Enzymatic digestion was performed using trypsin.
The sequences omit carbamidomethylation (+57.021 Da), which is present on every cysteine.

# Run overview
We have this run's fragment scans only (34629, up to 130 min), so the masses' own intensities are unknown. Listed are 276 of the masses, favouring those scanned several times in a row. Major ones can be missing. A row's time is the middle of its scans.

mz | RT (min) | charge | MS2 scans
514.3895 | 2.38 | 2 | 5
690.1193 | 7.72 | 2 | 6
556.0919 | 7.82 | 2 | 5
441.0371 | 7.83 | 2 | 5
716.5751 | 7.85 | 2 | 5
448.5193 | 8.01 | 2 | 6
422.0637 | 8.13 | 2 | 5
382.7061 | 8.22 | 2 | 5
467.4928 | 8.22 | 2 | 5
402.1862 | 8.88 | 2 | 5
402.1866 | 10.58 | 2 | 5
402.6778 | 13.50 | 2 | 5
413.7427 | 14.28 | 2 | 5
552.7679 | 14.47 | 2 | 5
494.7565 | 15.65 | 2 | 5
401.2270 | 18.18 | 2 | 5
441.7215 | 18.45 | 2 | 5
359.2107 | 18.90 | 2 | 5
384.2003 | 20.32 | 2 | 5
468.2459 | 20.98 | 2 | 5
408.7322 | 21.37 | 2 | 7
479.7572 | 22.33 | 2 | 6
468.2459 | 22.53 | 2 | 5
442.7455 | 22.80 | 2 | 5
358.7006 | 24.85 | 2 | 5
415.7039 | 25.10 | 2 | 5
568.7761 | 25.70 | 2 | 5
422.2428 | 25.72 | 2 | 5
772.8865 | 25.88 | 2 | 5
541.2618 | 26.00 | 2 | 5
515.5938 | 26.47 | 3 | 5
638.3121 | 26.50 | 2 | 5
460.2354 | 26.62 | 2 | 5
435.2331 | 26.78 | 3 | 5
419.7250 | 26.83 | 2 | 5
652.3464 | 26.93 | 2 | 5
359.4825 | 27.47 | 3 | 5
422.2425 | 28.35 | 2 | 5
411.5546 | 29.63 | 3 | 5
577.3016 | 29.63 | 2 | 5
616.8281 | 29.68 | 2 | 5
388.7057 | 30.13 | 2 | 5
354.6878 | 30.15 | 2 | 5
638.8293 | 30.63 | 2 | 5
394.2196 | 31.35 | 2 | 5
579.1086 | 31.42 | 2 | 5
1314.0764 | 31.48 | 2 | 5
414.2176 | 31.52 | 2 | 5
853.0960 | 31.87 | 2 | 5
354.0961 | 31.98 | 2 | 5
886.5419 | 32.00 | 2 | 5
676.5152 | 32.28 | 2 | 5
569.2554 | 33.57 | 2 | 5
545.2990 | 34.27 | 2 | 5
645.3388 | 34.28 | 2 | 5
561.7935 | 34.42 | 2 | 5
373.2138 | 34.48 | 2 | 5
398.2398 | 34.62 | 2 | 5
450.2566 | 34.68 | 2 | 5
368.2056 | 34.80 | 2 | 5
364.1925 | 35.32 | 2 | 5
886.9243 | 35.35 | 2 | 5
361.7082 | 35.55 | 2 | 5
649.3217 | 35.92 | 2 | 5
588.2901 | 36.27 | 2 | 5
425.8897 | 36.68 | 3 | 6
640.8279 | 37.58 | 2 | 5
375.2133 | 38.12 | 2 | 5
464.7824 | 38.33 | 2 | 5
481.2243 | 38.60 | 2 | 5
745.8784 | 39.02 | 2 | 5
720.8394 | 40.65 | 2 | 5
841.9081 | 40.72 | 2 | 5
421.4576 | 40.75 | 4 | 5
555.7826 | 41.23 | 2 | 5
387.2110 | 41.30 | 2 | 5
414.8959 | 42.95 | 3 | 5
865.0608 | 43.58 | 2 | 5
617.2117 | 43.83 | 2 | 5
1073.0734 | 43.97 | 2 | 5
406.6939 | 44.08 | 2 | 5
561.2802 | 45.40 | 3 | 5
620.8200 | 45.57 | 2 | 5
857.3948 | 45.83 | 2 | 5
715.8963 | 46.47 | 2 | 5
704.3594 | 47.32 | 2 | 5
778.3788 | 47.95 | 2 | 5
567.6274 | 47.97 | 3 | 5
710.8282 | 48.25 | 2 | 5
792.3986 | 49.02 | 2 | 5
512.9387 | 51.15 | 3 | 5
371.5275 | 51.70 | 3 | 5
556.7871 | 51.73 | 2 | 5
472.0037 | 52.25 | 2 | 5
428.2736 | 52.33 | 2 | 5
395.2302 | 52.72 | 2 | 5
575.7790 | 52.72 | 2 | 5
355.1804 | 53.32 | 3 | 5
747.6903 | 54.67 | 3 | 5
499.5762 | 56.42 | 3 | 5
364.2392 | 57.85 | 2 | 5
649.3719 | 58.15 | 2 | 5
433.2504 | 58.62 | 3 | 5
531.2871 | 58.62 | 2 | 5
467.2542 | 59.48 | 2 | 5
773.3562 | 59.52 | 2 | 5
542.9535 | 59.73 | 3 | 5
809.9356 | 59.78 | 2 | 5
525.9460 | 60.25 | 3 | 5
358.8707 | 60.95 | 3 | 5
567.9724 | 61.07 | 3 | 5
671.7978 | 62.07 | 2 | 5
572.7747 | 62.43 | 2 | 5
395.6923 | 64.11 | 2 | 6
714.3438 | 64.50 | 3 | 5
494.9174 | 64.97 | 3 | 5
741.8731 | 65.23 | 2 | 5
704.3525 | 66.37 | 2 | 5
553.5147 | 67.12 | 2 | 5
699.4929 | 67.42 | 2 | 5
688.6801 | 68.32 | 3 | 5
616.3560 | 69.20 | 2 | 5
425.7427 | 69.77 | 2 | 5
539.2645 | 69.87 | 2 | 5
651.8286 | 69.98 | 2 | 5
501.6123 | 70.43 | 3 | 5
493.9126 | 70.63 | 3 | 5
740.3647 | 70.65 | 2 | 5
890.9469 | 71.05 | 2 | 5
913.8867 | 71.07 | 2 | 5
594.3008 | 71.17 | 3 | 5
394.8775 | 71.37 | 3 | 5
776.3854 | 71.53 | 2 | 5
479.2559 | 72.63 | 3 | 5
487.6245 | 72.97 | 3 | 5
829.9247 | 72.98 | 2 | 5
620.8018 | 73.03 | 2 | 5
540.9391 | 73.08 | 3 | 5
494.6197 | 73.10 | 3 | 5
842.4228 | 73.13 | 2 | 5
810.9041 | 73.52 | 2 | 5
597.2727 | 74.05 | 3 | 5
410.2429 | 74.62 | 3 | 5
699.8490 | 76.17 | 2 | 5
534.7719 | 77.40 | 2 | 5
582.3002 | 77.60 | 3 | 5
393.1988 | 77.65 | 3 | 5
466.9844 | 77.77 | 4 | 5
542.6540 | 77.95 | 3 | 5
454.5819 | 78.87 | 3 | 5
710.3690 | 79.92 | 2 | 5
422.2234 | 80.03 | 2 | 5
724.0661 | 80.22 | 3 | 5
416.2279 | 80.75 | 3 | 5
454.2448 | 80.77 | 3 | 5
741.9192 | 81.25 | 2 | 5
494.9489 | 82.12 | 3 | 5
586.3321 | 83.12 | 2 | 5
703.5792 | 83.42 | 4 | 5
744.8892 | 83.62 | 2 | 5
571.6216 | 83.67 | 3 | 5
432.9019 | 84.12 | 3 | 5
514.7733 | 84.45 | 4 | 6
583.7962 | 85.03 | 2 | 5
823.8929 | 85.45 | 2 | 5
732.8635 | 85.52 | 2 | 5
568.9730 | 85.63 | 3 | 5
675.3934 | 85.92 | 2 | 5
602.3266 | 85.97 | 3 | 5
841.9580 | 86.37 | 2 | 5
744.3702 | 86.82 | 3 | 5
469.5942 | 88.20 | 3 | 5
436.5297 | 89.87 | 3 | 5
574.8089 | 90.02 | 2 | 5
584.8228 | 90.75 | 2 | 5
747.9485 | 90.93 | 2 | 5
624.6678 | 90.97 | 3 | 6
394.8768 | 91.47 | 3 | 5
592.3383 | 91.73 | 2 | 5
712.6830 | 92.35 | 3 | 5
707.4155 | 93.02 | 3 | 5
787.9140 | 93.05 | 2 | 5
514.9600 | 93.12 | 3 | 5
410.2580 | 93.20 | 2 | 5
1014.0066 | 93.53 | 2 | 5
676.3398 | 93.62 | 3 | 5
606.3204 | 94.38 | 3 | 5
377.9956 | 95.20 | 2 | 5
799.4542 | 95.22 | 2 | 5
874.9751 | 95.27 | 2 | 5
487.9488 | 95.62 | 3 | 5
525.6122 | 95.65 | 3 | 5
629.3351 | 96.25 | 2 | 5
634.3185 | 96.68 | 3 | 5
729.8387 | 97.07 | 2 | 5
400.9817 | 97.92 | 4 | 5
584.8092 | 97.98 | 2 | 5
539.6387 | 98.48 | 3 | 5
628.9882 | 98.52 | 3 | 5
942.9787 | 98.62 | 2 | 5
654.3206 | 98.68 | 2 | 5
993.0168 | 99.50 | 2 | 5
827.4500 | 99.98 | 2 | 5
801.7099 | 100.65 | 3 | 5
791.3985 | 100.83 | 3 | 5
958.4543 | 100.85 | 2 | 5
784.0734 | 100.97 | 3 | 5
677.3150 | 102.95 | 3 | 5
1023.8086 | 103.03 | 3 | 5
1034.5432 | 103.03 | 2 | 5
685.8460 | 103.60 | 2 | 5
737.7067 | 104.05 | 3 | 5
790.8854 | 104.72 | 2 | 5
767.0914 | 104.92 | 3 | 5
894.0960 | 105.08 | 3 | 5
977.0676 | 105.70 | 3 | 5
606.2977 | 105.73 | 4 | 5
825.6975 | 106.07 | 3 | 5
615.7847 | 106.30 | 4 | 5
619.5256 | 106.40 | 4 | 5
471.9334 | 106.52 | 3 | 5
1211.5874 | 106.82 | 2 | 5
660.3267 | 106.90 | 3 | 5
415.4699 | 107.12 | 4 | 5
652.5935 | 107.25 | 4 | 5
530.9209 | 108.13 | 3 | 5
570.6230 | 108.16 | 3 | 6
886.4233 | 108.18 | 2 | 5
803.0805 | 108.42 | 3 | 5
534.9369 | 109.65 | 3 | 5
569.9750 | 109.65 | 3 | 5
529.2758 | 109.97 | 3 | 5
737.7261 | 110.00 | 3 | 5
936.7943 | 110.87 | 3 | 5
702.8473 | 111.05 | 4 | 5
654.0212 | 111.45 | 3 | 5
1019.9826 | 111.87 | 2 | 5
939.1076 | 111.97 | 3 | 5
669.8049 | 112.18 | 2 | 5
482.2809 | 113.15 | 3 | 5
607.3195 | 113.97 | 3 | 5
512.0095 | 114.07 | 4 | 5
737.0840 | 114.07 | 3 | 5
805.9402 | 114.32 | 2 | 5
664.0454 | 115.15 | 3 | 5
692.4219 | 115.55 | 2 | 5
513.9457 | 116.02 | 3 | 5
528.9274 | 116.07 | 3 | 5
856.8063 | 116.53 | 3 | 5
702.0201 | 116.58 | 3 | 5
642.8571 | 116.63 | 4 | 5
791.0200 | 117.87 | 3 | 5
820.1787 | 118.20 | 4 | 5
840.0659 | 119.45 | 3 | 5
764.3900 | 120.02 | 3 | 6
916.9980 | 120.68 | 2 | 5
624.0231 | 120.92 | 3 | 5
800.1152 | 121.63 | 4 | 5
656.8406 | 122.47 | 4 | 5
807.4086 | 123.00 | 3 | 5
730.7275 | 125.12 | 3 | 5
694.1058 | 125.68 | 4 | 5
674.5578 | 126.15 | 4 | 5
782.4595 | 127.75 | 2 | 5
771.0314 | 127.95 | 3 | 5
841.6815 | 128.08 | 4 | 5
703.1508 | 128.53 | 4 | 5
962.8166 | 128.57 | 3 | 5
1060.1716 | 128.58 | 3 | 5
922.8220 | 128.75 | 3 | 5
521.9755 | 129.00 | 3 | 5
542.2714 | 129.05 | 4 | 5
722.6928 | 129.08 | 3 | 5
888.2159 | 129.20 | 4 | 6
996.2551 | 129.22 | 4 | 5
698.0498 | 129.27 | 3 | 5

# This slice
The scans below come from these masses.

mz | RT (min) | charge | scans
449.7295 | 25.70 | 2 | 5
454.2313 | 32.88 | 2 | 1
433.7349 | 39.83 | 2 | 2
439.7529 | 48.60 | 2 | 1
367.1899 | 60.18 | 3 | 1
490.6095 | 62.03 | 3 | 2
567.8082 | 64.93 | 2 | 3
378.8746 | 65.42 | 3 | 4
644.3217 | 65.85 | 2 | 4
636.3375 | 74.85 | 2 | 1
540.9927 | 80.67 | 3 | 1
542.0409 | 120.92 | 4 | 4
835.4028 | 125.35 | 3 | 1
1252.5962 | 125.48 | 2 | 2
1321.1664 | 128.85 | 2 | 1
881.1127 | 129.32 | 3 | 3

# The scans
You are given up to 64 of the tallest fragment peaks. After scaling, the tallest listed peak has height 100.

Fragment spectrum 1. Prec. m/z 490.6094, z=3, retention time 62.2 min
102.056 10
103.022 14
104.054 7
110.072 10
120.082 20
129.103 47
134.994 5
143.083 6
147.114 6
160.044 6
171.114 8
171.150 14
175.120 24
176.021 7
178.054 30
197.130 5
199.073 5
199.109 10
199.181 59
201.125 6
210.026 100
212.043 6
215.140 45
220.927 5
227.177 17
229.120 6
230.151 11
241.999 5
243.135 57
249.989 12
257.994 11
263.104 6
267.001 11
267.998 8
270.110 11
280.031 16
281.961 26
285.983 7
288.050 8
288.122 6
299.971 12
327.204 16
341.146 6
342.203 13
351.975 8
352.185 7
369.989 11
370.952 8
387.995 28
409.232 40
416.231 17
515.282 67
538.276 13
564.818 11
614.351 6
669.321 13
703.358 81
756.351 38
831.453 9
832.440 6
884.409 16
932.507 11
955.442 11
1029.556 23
Suggested sequence: LEVVPTKPMATQR, 0.99
Explained peaks: {"703.36": "y_6", "515.28": "y_9++", "243.14": "b_2", "215.14": "a_2", "175.12": "y_1", "1029.56": "y_9", "416.23": "y_7++", "327.20": "PTK internal", "342.20": "b_3", "564.82": "y_10++", "932.51": "y_8", "102.06": "imm. E", "831.45": "y_7", "104.05": "imm. M", "352.19": "y_6++", "614.35": "y_11++"}
Likely also present: LIESAAQSMEPHR [z=3] - b_2 227.18, y_3 409.23, y_4 538.28, y_5 669.32, y_6 756.35, y_7 884.41, y_8 955.44

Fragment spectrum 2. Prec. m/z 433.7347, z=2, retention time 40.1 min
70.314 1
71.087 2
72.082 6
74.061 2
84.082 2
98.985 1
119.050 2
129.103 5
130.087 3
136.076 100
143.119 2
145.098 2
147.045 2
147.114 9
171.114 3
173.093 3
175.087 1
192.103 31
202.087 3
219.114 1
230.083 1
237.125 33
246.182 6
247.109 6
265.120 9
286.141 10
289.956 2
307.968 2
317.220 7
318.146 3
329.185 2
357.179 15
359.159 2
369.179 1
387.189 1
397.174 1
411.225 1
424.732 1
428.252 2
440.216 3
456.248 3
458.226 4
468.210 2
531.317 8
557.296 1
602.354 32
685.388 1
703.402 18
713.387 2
Suggested sequence: YTAVDAVK, 0.99
Explained peaks: {"136.08": "imm. Y", "237.13": "a_2", "602.35": "y_6", "703.40": "y_7", "357.18": "AVDA internal", "286.14": "AVD internal", "147.11": "y_1", "265.12": "b_2", "531.32": "y_5", "317.22": "y_3", "247.11": "b_2-H2O", "72.08": "imm. V", "246.18": "y_2", "129.10": "y_1-H2O", "130.09": "y_1-NH3", "318.15": "b_3-H2O", "173.09": "TA internal", "171.11": "AV internal", "143.12": "AV-CO internal", "84.08": "imm. K-NH3", "145.10": "TA-CO internal", "74.06": "imm. T", "685.39": "y_7-H2O", "424.73": "precursor-H2O++", "387.19": "TAVD internal"}

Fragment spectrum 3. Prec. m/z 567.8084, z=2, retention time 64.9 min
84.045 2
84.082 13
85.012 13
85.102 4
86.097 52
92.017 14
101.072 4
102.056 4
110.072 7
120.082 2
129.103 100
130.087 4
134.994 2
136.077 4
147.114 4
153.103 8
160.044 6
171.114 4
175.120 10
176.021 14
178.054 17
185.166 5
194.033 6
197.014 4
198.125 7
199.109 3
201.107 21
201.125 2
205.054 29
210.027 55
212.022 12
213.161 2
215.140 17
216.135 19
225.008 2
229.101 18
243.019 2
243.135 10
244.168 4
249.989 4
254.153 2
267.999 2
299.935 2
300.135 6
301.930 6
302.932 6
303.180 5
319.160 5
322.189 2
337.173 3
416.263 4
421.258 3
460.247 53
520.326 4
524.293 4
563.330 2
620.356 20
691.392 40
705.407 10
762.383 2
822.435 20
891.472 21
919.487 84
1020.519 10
Suggested sequence: SKPMAGFIAGR, 0.99
Explained peaks: {"919.49": "y_9", "460.25": "y_9++", "86.10": "imm. L/I", "691.39": "y_7", "822.44": "y_8", "620.36": "y_6", "216.14": "b_2", "84.08": "imm. K-NH3", "175.12": "y_1", "198.13": "b_2-H2O", "303.18": "y_3", "524.29": "y_10++", "416.26": "y_4", "199.11": "b_2-NH3", "120.08": "imm. F", "563.33": "y_5"}

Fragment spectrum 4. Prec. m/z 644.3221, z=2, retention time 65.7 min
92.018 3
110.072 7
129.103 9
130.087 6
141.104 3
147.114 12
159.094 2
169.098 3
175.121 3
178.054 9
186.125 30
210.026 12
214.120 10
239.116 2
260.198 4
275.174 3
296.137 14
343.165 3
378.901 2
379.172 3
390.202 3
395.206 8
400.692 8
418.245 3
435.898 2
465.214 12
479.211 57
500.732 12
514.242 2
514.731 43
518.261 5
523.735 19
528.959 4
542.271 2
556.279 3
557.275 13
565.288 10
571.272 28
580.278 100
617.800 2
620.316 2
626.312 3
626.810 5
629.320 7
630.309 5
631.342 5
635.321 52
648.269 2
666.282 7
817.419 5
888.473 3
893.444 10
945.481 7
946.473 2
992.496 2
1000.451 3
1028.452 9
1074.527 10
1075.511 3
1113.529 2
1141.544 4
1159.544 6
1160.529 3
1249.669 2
Suggested sequence: NVEGAWIQDQK, 0.99
Explained peaks: {"635.32": "precursor-H2O++", "186.13": "a_2", "147.11": "y_1", "1074.53": "y_9", "214.12": "b_2", "129.10": "y_1-H2O", "945.48": "y_8", "130.09": "y_1-NH3", "631.34": "y_5", "518.26": "y_4", "817.42": "y_6", "1141.54": "b_10", "888.47": "y_7", "275.17": "y_2", "343.17": "b_3", "390.20": "y_3", "159.09": "imm. W"}

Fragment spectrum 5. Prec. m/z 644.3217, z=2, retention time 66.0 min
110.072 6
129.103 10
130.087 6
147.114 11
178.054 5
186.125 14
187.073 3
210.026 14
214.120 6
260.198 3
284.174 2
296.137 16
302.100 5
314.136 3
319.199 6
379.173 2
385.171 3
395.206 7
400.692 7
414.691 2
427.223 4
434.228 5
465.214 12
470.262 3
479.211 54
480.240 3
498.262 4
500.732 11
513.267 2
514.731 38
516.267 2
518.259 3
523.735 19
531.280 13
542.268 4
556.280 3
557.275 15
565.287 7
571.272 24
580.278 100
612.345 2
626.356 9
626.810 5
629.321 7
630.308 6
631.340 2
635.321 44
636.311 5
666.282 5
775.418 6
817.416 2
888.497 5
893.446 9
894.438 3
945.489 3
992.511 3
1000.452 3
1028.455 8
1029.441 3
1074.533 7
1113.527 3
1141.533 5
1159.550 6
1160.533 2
The same precursor as scan 4 and at about the same time. Recurring here: that scan's b_2, b_10, y_1, y_4, y_5, y_6, y_8 and y_9.
Suggested sequence: NVEGAWIQDQK, 0.98
Explained peaks: {"635.32": "precursor-H2O++", "186.13": "a_2", "147.11": "y_1", "129.10": "y_1-H2O", "1074.53": "y_9", "130.09": "y_1-NH3", "214.12": "b_2", "1141.53": "b_10", "945.49": "y_8", "518.26": "y_4", "631.34": "y_5", "817.42": "y_6"}

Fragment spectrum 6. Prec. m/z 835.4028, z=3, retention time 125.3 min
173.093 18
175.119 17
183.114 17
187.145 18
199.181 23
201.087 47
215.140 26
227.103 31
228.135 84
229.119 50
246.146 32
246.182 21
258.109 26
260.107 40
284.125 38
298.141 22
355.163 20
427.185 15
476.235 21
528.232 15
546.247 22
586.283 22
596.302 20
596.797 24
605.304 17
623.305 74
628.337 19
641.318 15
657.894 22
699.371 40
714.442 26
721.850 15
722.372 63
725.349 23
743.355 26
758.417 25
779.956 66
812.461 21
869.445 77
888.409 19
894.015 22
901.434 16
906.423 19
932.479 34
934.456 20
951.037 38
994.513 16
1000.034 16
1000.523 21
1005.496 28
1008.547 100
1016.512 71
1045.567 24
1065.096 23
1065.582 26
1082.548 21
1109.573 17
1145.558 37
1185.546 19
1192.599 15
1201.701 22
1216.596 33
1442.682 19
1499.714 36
Suggested sequence: AEGIGDTVYVGPEAEFFVFDDVK, 0.99
Explained peaks: {"228.14": "GIG internal", "869.45": "y_7", "623.31": "y_5", "1016.51": "y_8", "722.37": "y_6", "201.09": "b_2", "284.13": "GPE internal", "1145.56": "y_9", "1499.71": "y_13", "1216.60": "y_10", "1005.50": "b_10", "258.11": "b_3", "743.36": "b_8", "725.35": "b_8-H2O", "298.14": "PEA internal", "246.18": "y_2", "476.24": "y_4", "355.16": "GPEA internal", "888.41": "b_9-H2O", "1442.68": "y_12", "906.42": "b_9", "173.09": "a_2", "605.30": "y_5-H2O", "427.19": "PEAE internal", "721.85": "y_12++"}

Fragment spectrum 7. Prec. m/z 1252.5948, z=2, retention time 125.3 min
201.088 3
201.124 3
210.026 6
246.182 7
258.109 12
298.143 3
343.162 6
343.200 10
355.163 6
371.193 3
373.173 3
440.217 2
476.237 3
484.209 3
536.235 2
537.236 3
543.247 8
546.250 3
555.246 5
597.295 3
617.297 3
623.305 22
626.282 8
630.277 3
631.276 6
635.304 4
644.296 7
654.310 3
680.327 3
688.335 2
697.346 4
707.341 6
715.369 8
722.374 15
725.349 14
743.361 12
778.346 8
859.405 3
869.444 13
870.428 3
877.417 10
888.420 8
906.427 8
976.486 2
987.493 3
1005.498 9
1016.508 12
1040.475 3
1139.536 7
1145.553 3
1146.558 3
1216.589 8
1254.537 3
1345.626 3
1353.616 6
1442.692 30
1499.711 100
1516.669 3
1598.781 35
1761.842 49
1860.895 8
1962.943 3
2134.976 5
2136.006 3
The same neutral mass as scan 6, in a different charge state and at about the same time. The peaks in common include scan 6's y_5, y_6, y_7, y_8, y_9, y_10, y_12 and y_13.
Suggested sequence: AEGIGDTVYVGPEAEFFVFDDVK, 0.99
Explained peaks: {"1499.71": "y_13", "1761.84": "y_15", "1598.78": "y_14", "1442.69": "y_12", "623.31": "y_5", "722.37": "y_6", "725.35": "b_8-H2O", "869.44": "y_7", "743.36": "b_8", "1016.51": "y_8", "258.11": "b_3", "343.20": "y_3-H2O", "1005.50": "b_10", "1860.90": "y_16", "626.28": "b_7-H2O", "906.43": "b_9", "1216.59": "y_10", "543.25": "b_6", "715.37": "a_8", "888.42": "b_9-H2O", "246.18": "y_2", "644.30": "b_7", "355.16": "GPEA internal", "343.16": "GIGD internal", "987.49": "b_10-H2O", "373.17": "GDTV internal", "298.14": "PEA internal", "1146.56": "y_9 iso1", "201.09": "b_2", "476.24": "y_4", "371.19": "b_4", "1145.55": "y_9", "201.12": "TV internal", "1345.63": "y_11"}

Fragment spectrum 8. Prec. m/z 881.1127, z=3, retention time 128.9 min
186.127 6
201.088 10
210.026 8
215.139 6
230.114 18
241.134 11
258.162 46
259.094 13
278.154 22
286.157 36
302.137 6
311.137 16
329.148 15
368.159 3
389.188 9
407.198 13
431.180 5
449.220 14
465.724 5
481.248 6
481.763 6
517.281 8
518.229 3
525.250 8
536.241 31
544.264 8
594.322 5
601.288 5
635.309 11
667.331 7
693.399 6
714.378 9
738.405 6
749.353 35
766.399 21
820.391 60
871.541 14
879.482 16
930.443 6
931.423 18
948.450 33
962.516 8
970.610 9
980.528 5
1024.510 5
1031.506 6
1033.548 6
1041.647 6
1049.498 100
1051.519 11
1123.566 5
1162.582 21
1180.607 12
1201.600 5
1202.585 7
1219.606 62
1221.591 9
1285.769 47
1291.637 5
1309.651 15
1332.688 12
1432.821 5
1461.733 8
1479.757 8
Suggested sequence: WVYFGLLTAEELGITQANVEEMK, 0.99
Explained peaks: {"1049.50": "y_9", "1219.61": "y_11", "820.39": "y_7", "258.16": "a_2", "286.16": "b_2", "749.35": "y_6", "948.45": "y_8", "536.24": "y_4", "278.15": "y_2", "1162.58": "y_10", "766.40": "b_6", "230.11": "TQ internal", "931.42": "y_8-NH3", "879.48": "b_7", "1309.65": "b_11", "449.22": "b_3", "259.09": "EE internal", "407.20": "y_3", "1180.61": "b_10", "1332.69": "y_12", "635.31": "y_5", "201.09": "AE internal", "389.19": "y_3-H2O", "962.52": "b_8-H2O", "525.25": "y_9++", "1461.73": "y_13", "1479.76": "b_13", "1202.59": "y_11-NH3", "215.14": "LT internal", "481.25": "YFGL internal", "930.44": "y_8-H2O", "1033.55": "b_9-H2O", "738.41": "a_6", "302.14": "TAE internal", "980.53": "b_8", "1201.60": "y_11-H2O", "431.18": "TAEE internal", "1291.64": "b_11-H2O", "465.72": "y_8-H2O++", "518.23": "y_4-H2O"}

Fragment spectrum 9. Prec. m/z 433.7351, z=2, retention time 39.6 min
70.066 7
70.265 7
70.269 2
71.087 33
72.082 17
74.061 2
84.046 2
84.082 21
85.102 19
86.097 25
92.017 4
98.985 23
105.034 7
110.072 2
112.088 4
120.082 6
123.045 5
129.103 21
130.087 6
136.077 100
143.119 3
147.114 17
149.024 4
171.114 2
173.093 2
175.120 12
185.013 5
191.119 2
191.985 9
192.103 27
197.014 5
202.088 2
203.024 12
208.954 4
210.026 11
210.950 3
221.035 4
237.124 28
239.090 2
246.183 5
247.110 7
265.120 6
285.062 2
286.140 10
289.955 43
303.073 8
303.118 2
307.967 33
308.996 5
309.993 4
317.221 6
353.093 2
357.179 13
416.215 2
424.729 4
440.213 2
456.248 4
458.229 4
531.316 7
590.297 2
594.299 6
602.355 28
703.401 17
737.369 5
The same precursor as scan 2. The peaks in common include that scan's b_2, y_1, y_2, y_3, y_5, y_6 and y_7.
Suggested sequence: YTAVDAVK, 0.99
Explained peaks: {"136.08": "imm. Y", "602.36": "y_6", "237.12": "a_2", "84.08": "imm. K-NH3", "129.10": "y_1-H2O", "72.08": "imm. V", "703.40": "y_7", "147.11": "y_1", "357.18": "AVDA internal", "286.14": "AVD internal", "531.32": "y_5", "247.11": "b_2-H2O", "265.12": "b_2", "317.22": "y_3", "130.09": "y_1-NH3", "246.18": "y_2", "424.73": "precursor-H2O++", "74.06": "imm. T"}

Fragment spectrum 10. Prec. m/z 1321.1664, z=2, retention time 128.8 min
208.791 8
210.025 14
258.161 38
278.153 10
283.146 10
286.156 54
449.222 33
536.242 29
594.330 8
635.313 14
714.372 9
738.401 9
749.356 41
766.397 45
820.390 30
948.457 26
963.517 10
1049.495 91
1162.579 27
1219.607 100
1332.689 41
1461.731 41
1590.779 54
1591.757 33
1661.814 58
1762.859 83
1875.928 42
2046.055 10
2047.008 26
The same neutral mass as scan 8, in a different charge state and at about the same time. Recurring here: scan 8's y_6, y_7, y_8, y_9, y_10, y_11, y_12 and y_13.
Suggested sequence: WVYFGLLTAEELGITQANVEEMK, 0.99
Explained peaks: {"1219.61": "y_11", "1049.50": "y_9", "1762.86": "y_16", "1661.81": "y_15", "286.16": "b_2", "1590.78": "y_14", "766.40": "b_6", "1875.93": "y_17", "749.36": "y_6", "1461.73": "y_13", "1332.69": "y_12", "258.16": "a_2", "449.22": "b_3", "820.39": "y_7", "536.24": "y_4", "1162.58": "y_10", "948.46": "y_8", "635.31": "y_5", "278.15": "y_2", "2046.06": "y_19", "738.40": "a_6"}

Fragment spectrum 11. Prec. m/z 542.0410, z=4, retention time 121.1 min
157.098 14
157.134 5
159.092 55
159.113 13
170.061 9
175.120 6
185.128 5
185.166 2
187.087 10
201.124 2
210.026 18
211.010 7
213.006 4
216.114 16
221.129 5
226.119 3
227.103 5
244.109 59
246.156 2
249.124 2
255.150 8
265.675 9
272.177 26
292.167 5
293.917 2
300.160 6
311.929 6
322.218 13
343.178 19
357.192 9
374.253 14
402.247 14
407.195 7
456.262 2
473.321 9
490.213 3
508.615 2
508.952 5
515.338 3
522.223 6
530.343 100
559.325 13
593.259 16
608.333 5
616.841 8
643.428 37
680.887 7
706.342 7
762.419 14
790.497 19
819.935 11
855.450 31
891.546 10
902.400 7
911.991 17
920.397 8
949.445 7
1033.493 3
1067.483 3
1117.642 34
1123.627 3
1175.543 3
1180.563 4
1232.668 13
Suggested sequence: VGWIADYKDPETFLGVARK, 0.99
Explained peaks: {"530.34": "y_5", "244.11": "GW internal", "159.09": "imm. W", "643.43": "y_6", "1117.64": "y_10", "855.45": "y_15++", "790.50": "y_7", "343.18": "b_3", "911.99": "y_16++", "216.11": "GW-CO internal", "157.10": "b_2", "762.42": "y_13++", "374.25": "y_3", "322.22": "y_6++", "559.33": "y_10++", "1232.67": "y_11", "819.94": "y_14++", "891.55": "y_8", "265.68": "y_5++", "473.32": "y_4", "357.19": "GWI internal", "616.84": "y_11++", "680.89": "y_12++", "407.20": "DYK internal", "522.22": "DYKD internal", "292.17": "YK internal", "608.33": "y_16+++", "227.10": "PE internal", "157.13": "IA-CO internal", "221.13": "TF-CO internal", "185.13": "IA internal", "456.26": "b_4", "249.12": "TF internal", "508.62": "y_13+++"}

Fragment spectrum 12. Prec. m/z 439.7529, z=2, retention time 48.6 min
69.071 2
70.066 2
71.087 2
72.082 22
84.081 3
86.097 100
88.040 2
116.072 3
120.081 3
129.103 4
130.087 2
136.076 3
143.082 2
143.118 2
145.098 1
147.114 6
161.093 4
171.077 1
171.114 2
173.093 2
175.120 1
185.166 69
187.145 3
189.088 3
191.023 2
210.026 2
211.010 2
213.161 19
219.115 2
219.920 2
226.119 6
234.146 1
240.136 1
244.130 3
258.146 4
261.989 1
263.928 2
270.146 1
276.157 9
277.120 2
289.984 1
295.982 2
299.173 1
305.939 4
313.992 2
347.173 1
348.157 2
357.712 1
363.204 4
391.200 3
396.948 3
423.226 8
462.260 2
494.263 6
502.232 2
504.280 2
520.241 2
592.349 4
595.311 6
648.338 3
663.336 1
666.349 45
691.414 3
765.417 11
Suggested sequence: IVATAFEK, 0.99
Explained peaks: {"86.10": "imm. L/I", "185.17": "a_2", "666.35": "y_6", "72.08": "imm. V", "213.16": "b_2", "765.42": "y_7", "276.16": "y_2", "423.23": "y_3", "147.11": "y_1", "595.31": "y_5", "494.26": "y_4", "226.12": "ATA-H2O internal", "258.15": "y_2-H2O", "129.10": "y_1-H2O", "648.34": "y_6-H2O", "120.08": "imm. F", "391.20": "ATAF internal", "244.13": "ATA internal", "84.08": "imm. K-NH3", "171.11": "VA internal", "277.12": "FE internal", "143.12": "VA-CO internal", "219.12": "AF internal", "130.09": "y_1-NH3", "173.09": "AT internal", "348.16": "AFE internal", "145.10": "AT-CO internal"}

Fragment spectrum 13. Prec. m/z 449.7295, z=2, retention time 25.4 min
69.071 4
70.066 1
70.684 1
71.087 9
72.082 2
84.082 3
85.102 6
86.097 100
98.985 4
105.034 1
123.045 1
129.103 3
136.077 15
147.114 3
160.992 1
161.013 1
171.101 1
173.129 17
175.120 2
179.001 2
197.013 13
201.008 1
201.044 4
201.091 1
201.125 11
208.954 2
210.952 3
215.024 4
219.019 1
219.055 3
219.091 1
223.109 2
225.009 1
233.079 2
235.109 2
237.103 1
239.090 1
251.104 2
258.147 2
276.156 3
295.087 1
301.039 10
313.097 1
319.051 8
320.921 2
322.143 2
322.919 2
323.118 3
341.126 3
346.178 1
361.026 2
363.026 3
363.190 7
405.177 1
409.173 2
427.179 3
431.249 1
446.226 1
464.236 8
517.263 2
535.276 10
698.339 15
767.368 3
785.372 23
Suggested sequence: ISYATSEK, 0.99
Explained peaks: {"86.10": "imm. L/I", "785.37": "y_7", "173.13": "a_2", "698.34": "y_6", "136.08": "imm. Y", "201.13": "b_2", "535.28": "y_5", "464.24": "y_4", "363.19": "y_3", "129.10": "y_1-H2O", "84.08": "imm. K-NH3", "147.11": "y_1", "276.16": "y_2", "767.37": "y_7-H2O", "322.14": "SYA internal", "223.11": "SY-CO internal", "251.10": "SY internal", "235.11": "YA internal", "258.15": "y_2-H2O", "517.26": "y_5-H2O", "446.23": "y_4-H2O", "346.18": "b_3-H2O"}

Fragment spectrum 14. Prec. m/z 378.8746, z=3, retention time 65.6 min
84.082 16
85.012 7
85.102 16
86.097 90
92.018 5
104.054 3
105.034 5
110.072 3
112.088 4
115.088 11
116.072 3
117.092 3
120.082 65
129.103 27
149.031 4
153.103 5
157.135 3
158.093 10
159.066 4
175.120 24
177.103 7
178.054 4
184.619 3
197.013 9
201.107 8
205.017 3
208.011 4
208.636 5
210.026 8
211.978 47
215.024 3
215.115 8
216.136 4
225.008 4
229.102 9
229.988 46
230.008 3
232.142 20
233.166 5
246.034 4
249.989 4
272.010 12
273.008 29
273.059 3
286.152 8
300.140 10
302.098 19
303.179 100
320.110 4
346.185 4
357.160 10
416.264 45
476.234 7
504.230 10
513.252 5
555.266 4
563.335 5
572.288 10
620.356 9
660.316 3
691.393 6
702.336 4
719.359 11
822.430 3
The same neutral mass as scan 3, in a different charge state. The peaks in common include scan 3's b_2, y_1, y_3, y_4, y_5, y_6, y_7 and y_8.
Suggested sequence: SKPMAGFIAGR, 0.98
Explained peaks: {"303.18": "y_3", "86.10": "imm. L/I", "120.08": "imm. F", "416.26": "y_4", "175.12": "y_1", "232.14": "y_2", "84.08": "imm. K-NH3", "719.36": "b_7", "504.23": "PMAGF internal", "300.14": "PMA internal", "357.16": "PMAG internal", "572.29": "b_6", "158.09": "y_1-NH3", "229.10": "PM internal", "620.36": "y_6", "201.11": "PM-CO internal", "286.15": "y_3-NH3", "215.12": "y_2-NH3", "691.39": "y_7", "208.64": "y_4++", "563.34": "y_5", "216.14": "b_2", "112.09": "imm. R-NH3", "555.27": "b_6-NH3", "702.34": "b_7-NH3", "822.43": "y_8", "104.05": "imm. M"}

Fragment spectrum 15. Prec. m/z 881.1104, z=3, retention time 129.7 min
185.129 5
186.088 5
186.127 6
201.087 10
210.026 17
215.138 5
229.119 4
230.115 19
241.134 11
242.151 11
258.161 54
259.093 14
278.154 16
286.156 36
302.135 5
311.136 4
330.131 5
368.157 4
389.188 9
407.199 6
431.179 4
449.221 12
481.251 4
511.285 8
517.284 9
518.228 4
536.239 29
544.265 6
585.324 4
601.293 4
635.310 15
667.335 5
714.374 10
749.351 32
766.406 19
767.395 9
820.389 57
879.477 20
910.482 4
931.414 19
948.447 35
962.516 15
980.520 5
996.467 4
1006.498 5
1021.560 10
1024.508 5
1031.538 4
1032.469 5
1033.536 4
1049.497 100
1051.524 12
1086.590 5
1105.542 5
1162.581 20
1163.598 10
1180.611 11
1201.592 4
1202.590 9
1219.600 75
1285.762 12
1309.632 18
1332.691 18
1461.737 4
Same precursor as scan 8. Shared peaks include that scan's y_6, y_7, y_8, y_9, y_10, y_11, y_12 and y_13.
Suggested sequence: WVYFGLLTAEELGITQANVEEMK, 0.99
Explained peaks: {"1049.50": "y_9", "1219.60": "y_11", "820.39": "y_7", "258.16": "a_2", "286.16": "b_2", "948.45": "y_8", "749.35": "y_6", "536.24": "y_4", "879.48": "b_7", "1162.58": "y_10", "230.12": "TQ internal", "931.41": "y_8-NH3", "1332.69": "y_12", "278.15": "y_2", "962.52": "b_8-H2O", "635.31": "y_5", "259.09": "EE internal", "449.22": "b_3", "1180.61": "b_10", "201.09": "AE internal", "389.19": "y_3-H2O", "1202.59": "y_11-NH3", "407.20": "y_3", "330.13": "AEE internal", "980.52": "b_8", "302.14": "TAE internal", "186.09": "AN internal", "1032.47": "y_9-NH3", "215.14": "LT internal", "518.23": "y_4-H2O", "1461.74": "y_13", "229.12": "VE internal", "1201.59": "y_11-H2O", "601.29": "y_11-H2O++", "431.18": "TAEE internal"}

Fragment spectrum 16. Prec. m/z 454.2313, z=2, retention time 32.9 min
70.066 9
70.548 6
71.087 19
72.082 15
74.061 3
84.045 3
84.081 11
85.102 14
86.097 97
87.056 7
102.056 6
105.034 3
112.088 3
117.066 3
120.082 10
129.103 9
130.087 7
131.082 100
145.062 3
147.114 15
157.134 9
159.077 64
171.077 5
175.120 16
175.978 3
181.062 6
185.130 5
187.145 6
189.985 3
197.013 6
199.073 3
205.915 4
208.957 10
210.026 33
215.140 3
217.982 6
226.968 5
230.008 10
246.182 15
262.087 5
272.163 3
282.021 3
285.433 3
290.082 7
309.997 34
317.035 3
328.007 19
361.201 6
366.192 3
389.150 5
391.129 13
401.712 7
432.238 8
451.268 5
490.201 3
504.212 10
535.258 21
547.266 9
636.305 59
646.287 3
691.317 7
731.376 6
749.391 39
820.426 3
Suggested sequence: SALTCEVK, 0.99
Explained peaks: {"131.08": "a_2", "86.10": "imm. L/I", "159.08": "b_2", "636.31": "y_5", "749.39": "y_6", "535.26": "y_4", "246.18": "y_2", "147.11": "y_1", "72.08": "imm. V", "391.13": "TCE internal", "84.08": "imm. K-NH3", "504.21": "LTCE internal", "157.13": "AL-CO internal", "129.10": "y_1-H2O", "401.71": "y_7-H2O++", "130.09": "y_1-NH3", "290.08": "CE internal", "102.06": "imm. E", "187.15": "LT-CO internal", "731.38": "y_6-H2O", "262.09": "TC internal", "389.15": "CEV internal", "185.13": "AL internal", "84.05": "imm. E-H2O", "820.43": "y_7", "490.20": "TCEV internal", "366.19": "y_6-H2O++", "215.14": "LT internal", "272.16": "b_3", "74.06": "imm. T"}

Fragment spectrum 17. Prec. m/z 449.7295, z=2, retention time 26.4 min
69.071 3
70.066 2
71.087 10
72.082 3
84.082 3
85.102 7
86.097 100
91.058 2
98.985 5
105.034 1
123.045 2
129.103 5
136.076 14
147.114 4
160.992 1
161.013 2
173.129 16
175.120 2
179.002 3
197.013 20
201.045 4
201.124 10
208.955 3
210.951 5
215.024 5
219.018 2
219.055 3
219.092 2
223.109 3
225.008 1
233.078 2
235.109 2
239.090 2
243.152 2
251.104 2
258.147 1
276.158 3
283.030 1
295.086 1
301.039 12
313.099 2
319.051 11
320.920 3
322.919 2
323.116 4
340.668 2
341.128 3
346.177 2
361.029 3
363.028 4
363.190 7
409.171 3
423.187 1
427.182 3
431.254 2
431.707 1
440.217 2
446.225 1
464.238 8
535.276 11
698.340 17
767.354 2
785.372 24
Same precursor as scan 13. Shared peaks include that scan's b_2, y_1, y_2, y_3, y_4, y_5, y_6 and y_7.
Suggested sequence: ISYATSEK, 0.99
Explained peaks: {"86.10": "imm. L/I", "785.37": "y_7", "698.34": "y_6", "173.13": "a_2", "136.08": "imm. Y", "535.28": "y_5", "201.12": "b_2", "464.24": "y_4", "363.19": "y_3", "129.10": "y_1-H2O", "147.11": "y_1", "84.08": "imm. K-NH3", "276.16": "y_2", "223.11": "SY-CO internal", "251.10": "SY internal", "346.18": "b_3-H2O", "235.11": "YA internal", "340.67": "y_6-H2O++", "258.15": "y_2-H2O", "446.23": "y_4-H2O", "423.19": "SYAT internal"}

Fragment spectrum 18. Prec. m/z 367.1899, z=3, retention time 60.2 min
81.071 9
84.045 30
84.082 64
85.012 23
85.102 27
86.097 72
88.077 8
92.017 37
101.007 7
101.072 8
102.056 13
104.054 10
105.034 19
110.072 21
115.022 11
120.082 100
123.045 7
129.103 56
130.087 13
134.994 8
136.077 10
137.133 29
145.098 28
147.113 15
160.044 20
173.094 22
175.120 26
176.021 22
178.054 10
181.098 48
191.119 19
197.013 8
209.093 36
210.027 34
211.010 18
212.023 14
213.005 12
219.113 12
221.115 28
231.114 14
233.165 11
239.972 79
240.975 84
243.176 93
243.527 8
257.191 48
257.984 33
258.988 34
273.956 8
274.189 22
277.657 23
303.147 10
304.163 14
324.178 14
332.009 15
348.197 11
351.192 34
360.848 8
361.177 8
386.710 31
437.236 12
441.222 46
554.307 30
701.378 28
Suggested sequence: EPTAFLHER, 0.99
Explained peaks: {"120.08": "imm. F", "86.10": "imm. L/I", "441.22": "y_3", "209.09": "b_2-H2O", "351.19": "y_5++", "386.71": "y_6++", "554.31": "y_4", "84.05": "imm. E-H2O", "701.38": "y_5", "221.12": "y_3++", "175.12": "y_1", "277.66": "y_4++", "110.07": "imm. H", "304.16": "y_2", "324.18": "y_8+++", "102.06": "a_1", "437.24": "y_7++"}

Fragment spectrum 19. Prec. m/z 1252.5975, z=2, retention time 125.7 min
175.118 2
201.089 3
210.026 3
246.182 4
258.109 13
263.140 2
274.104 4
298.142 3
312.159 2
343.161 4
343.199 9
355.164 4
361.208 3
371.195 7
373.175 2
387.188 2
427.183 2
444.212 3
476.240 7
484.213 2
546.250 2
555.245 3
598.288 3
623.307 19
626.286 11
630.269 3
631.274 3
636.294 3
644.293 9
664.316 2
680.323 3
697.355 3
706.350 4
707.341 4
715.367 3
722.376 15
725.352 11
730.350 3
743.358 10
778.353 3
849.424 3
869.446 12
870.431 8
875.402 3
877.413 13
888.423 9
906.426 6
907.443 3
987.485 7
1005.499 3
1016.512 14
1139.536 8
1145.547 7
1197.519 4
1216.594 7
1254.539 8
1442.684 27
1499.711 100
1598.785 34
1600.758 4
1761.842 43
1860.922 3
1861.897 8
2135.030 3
The same precursor as scan 7 and at about the same time. Recurring here: scan 7's y_8, y_9, y_10, y_12, y_13, y_14, y_15 and y_16.
Suggested sequence: AEGIGDTVYVGPEAEFFVFDDVK, 0.99
Explained peaks: {"1499.71": "y_13", "1761.84": "y_15", "1598.79": "y_14", "1442.68": "y_12", "623.31": "y_5", "722.38": "y_6", "1016.51": "y_8", "258.11": "b_3", "869.45": "y_7", "725.35": "b_8-H2O", "626.29": "b_7-H2O", "743.36": "b_8", "644.29": "b_7", "888.42": "b_9-H2O", "343.20": "y_3-H2O", "1216.59": "y_10", "1145.55": "y_9", "987.49": "b_10-H2O", "371.20": "b_4", "476.24": "y_4", "906.43": "b_9", "274.10": "GDT internal", "246.18": "y_2", "343.16": "GIGD internal", "355.16": "GPEA internal", "1005.50": "b_10", "1860.92": "y_16", "715.37": "a_8", "298.14": "PEA internal", "201.09": "b_2", "361.21": "y_3", "664.32": "y_11-H2O++", "263.14": "VY internal", "427.18": "PEAE internal", "373.18": "GDTV internal", "387.19": "IGDT internal"}

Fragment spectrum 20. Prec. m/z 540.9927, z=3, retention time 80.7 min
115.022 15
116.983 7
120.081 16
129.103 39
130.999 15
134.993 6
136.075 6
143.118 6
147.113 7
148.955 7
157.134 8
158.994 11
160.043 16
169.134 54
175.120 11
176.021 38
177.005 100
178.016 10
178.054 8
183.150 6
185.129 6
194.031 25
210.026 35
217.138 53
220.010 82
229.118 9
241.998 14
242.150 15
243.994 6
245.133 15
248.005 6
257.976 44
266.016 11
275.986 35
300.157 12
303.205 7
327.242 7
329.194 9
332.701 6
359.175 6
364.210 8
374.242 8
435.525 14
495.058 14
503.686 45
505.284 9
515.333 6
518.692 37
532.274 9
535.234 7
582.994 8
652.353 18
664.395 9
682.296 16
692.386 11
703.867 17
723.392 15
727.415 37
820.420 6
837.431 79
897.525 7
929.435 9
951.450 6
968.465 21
Suggested sequence: no confident match

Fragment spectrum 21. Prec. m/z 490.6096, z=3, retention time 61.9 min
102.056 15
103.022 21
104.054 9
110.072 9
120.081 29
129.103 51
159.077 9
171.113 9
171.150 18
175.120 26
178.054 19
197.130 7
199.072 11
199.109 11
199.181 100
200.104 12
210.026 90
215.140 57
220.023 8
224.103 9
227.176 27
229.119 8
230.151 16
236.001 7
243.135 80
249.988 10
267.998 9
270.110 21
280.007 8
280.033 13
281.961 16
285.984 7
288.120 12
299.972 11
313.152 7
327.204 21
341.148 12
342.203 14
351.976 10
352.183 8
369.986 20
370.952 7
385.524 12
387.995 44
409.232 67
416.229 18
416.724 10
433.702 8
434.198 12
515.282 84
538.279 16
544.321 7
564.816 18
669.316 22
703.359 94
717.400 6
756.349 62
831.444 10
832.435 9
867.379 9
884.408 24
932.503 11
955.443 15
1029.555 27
Same precursor as scan 1 and at about the same time. Recurring here: scan 1's y_1, y_6, y_6++, y_7++, y_8, y_9, y_9++ and y_10++.
Suggested sequence: LEVVPTKPMATQR, 0.99
Explained peaks: {"703.36": "y_6", "515.28": "y_9++", "243.14": "b_2", "215.14": "a_2", "1029.56": "y_9", "175.12": "y_1", "327.20": "PTK internal", "416.23": "y_7++", "564.82": "y_10++", "102.06": "imm. E", "342.20": "b_3", "932.50": "y_8", "104.05": "imm. M", "352.18": "y_6++"}
Likely also present: LIESAAQSMEPHR [z=3] - b_2 227.18, y_3 409.23, y_4 538.28, y_5 669.32, y_6 756.35, y_7 884.41, y_8 955.44

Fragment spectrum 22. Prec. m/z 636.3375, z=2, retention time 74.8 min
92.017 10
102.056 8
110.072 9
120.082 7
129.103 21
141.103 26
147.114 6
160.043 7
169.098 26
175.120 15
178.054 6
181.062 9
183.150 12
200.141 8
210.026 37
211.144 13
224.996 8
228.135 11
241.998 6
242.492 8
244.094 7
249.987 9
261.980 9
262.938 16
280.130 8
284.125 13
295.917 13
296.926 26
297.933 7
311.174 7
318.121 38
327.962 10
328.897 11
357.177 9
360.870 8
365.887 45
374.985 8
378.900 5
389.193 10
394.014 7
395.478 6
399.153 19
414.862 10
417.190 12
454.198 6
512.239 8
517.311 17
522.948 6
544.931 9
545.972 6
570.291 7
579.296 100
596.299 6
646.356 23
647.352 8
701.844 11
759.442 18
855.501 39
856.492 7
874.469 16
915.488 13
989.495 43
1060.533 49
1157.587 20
Suggested sequence: IPADDLETLQR via the M+1 peak, 0.90
Explained peaks: {"579.30": "y_10++", "1060.53": "y_9", "989.50": "y_8", "646.36": "y_5", "1157.59": "y_10", "399.15": "PADD internal", "759.44": "y_6", "517.31": "y_4", "874.47": "y_7", "175.12": "y_1", "284.13": "PAD internal", "211.14": "b_2", "183.15": "a_2", "102.06": "imm. E", "512.24": "b_5", "570.29": "y_10-H2O++"}

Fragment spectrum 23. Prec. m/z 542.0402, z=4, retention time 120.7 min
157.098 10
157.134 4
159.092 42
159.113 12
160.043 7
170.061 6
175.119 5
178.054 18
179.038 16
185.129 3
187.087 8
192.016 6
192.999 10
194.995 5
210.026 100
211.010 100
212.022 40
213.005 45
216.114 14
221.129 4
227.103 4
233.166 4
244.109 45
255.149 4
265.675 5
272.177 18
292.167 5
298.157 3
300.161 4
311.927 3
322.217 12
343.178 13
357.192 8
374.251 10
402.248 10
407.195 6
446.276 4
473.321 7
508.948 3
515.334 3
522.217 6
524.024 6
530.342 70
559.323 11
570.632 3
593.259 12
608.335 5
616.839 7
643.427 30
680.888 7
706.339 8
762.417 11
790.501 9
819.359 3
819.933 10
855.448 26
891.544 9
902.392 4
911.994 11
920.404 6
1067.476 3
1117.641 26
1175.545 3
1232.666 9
The same precursor as scan 11 and at about the same time. The peaks in common include that scan's y_11, y_11++, y_12++, y_13++, y_14++, y_15++, y_16++ and y_16+++.
Suggested sequence: VGWIADYKDPETFLGVARK, 0.99
Explained peaks: {"530.34": "y_5", "159.09": "imm. W", "643.43": "y_6", "1117.64": "y_10", "855.45": "y_15++", "343.18": "b_3", "322.22": "y_6++", "559.32": "y_10++", "911.99": "y_16++", "762.42": "y_13++", "157.10": "b_2", "374.25": "y_3", "819.93": "y_14++", "891.54": "y_8", "1232.67": "y_11", "790.50": "y_7", "357.19": "GWI internal", "616.84": "y_11++", "473.32": "y_4", "680.89": "y_12++", "407.20": "DYK internal", "522.22": "DYKD internal", "608.34": "y_16+++", "265.68": "y_5++", "446.28": "y_8++", "570.63": "y_15+++"}

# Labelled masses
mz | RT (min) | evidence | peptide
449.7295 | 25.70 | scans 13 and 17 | ISYATSEK
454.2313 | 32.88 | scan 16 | SALTCEVK
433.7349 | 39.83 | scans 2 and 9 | YTAVDAVK
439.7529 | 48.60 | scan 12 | IVATAFEK
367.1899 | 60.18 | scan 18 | EPTAFLHER
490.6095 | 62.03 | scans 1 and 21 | LEVVPTKPMATQR
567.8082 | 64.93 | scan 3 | SKPMAGFIAGR
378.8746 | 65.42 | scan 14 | SKPMAGFIAGR
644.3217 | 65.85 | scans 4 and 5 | NVEGAWIQDQK
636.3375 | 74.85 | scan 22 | IPADDLETLQR via the M+1 peak
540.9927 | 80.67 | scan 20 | unlabelled
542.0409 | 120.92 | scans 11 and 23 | VGWIADYKDPETFLGVARK
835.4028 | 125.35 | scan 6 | AEGIGDTVYVGPEAEFFVFDDVK
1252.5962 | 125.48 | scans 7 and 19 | AEGIGDTVYVGPEAEFFVFDDVK
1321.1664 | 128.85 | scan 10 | WVYFGLLTAEELGITQANVEEMK
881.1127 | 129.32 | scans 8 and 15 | WVYFGLLTAEELGITQANVEEMK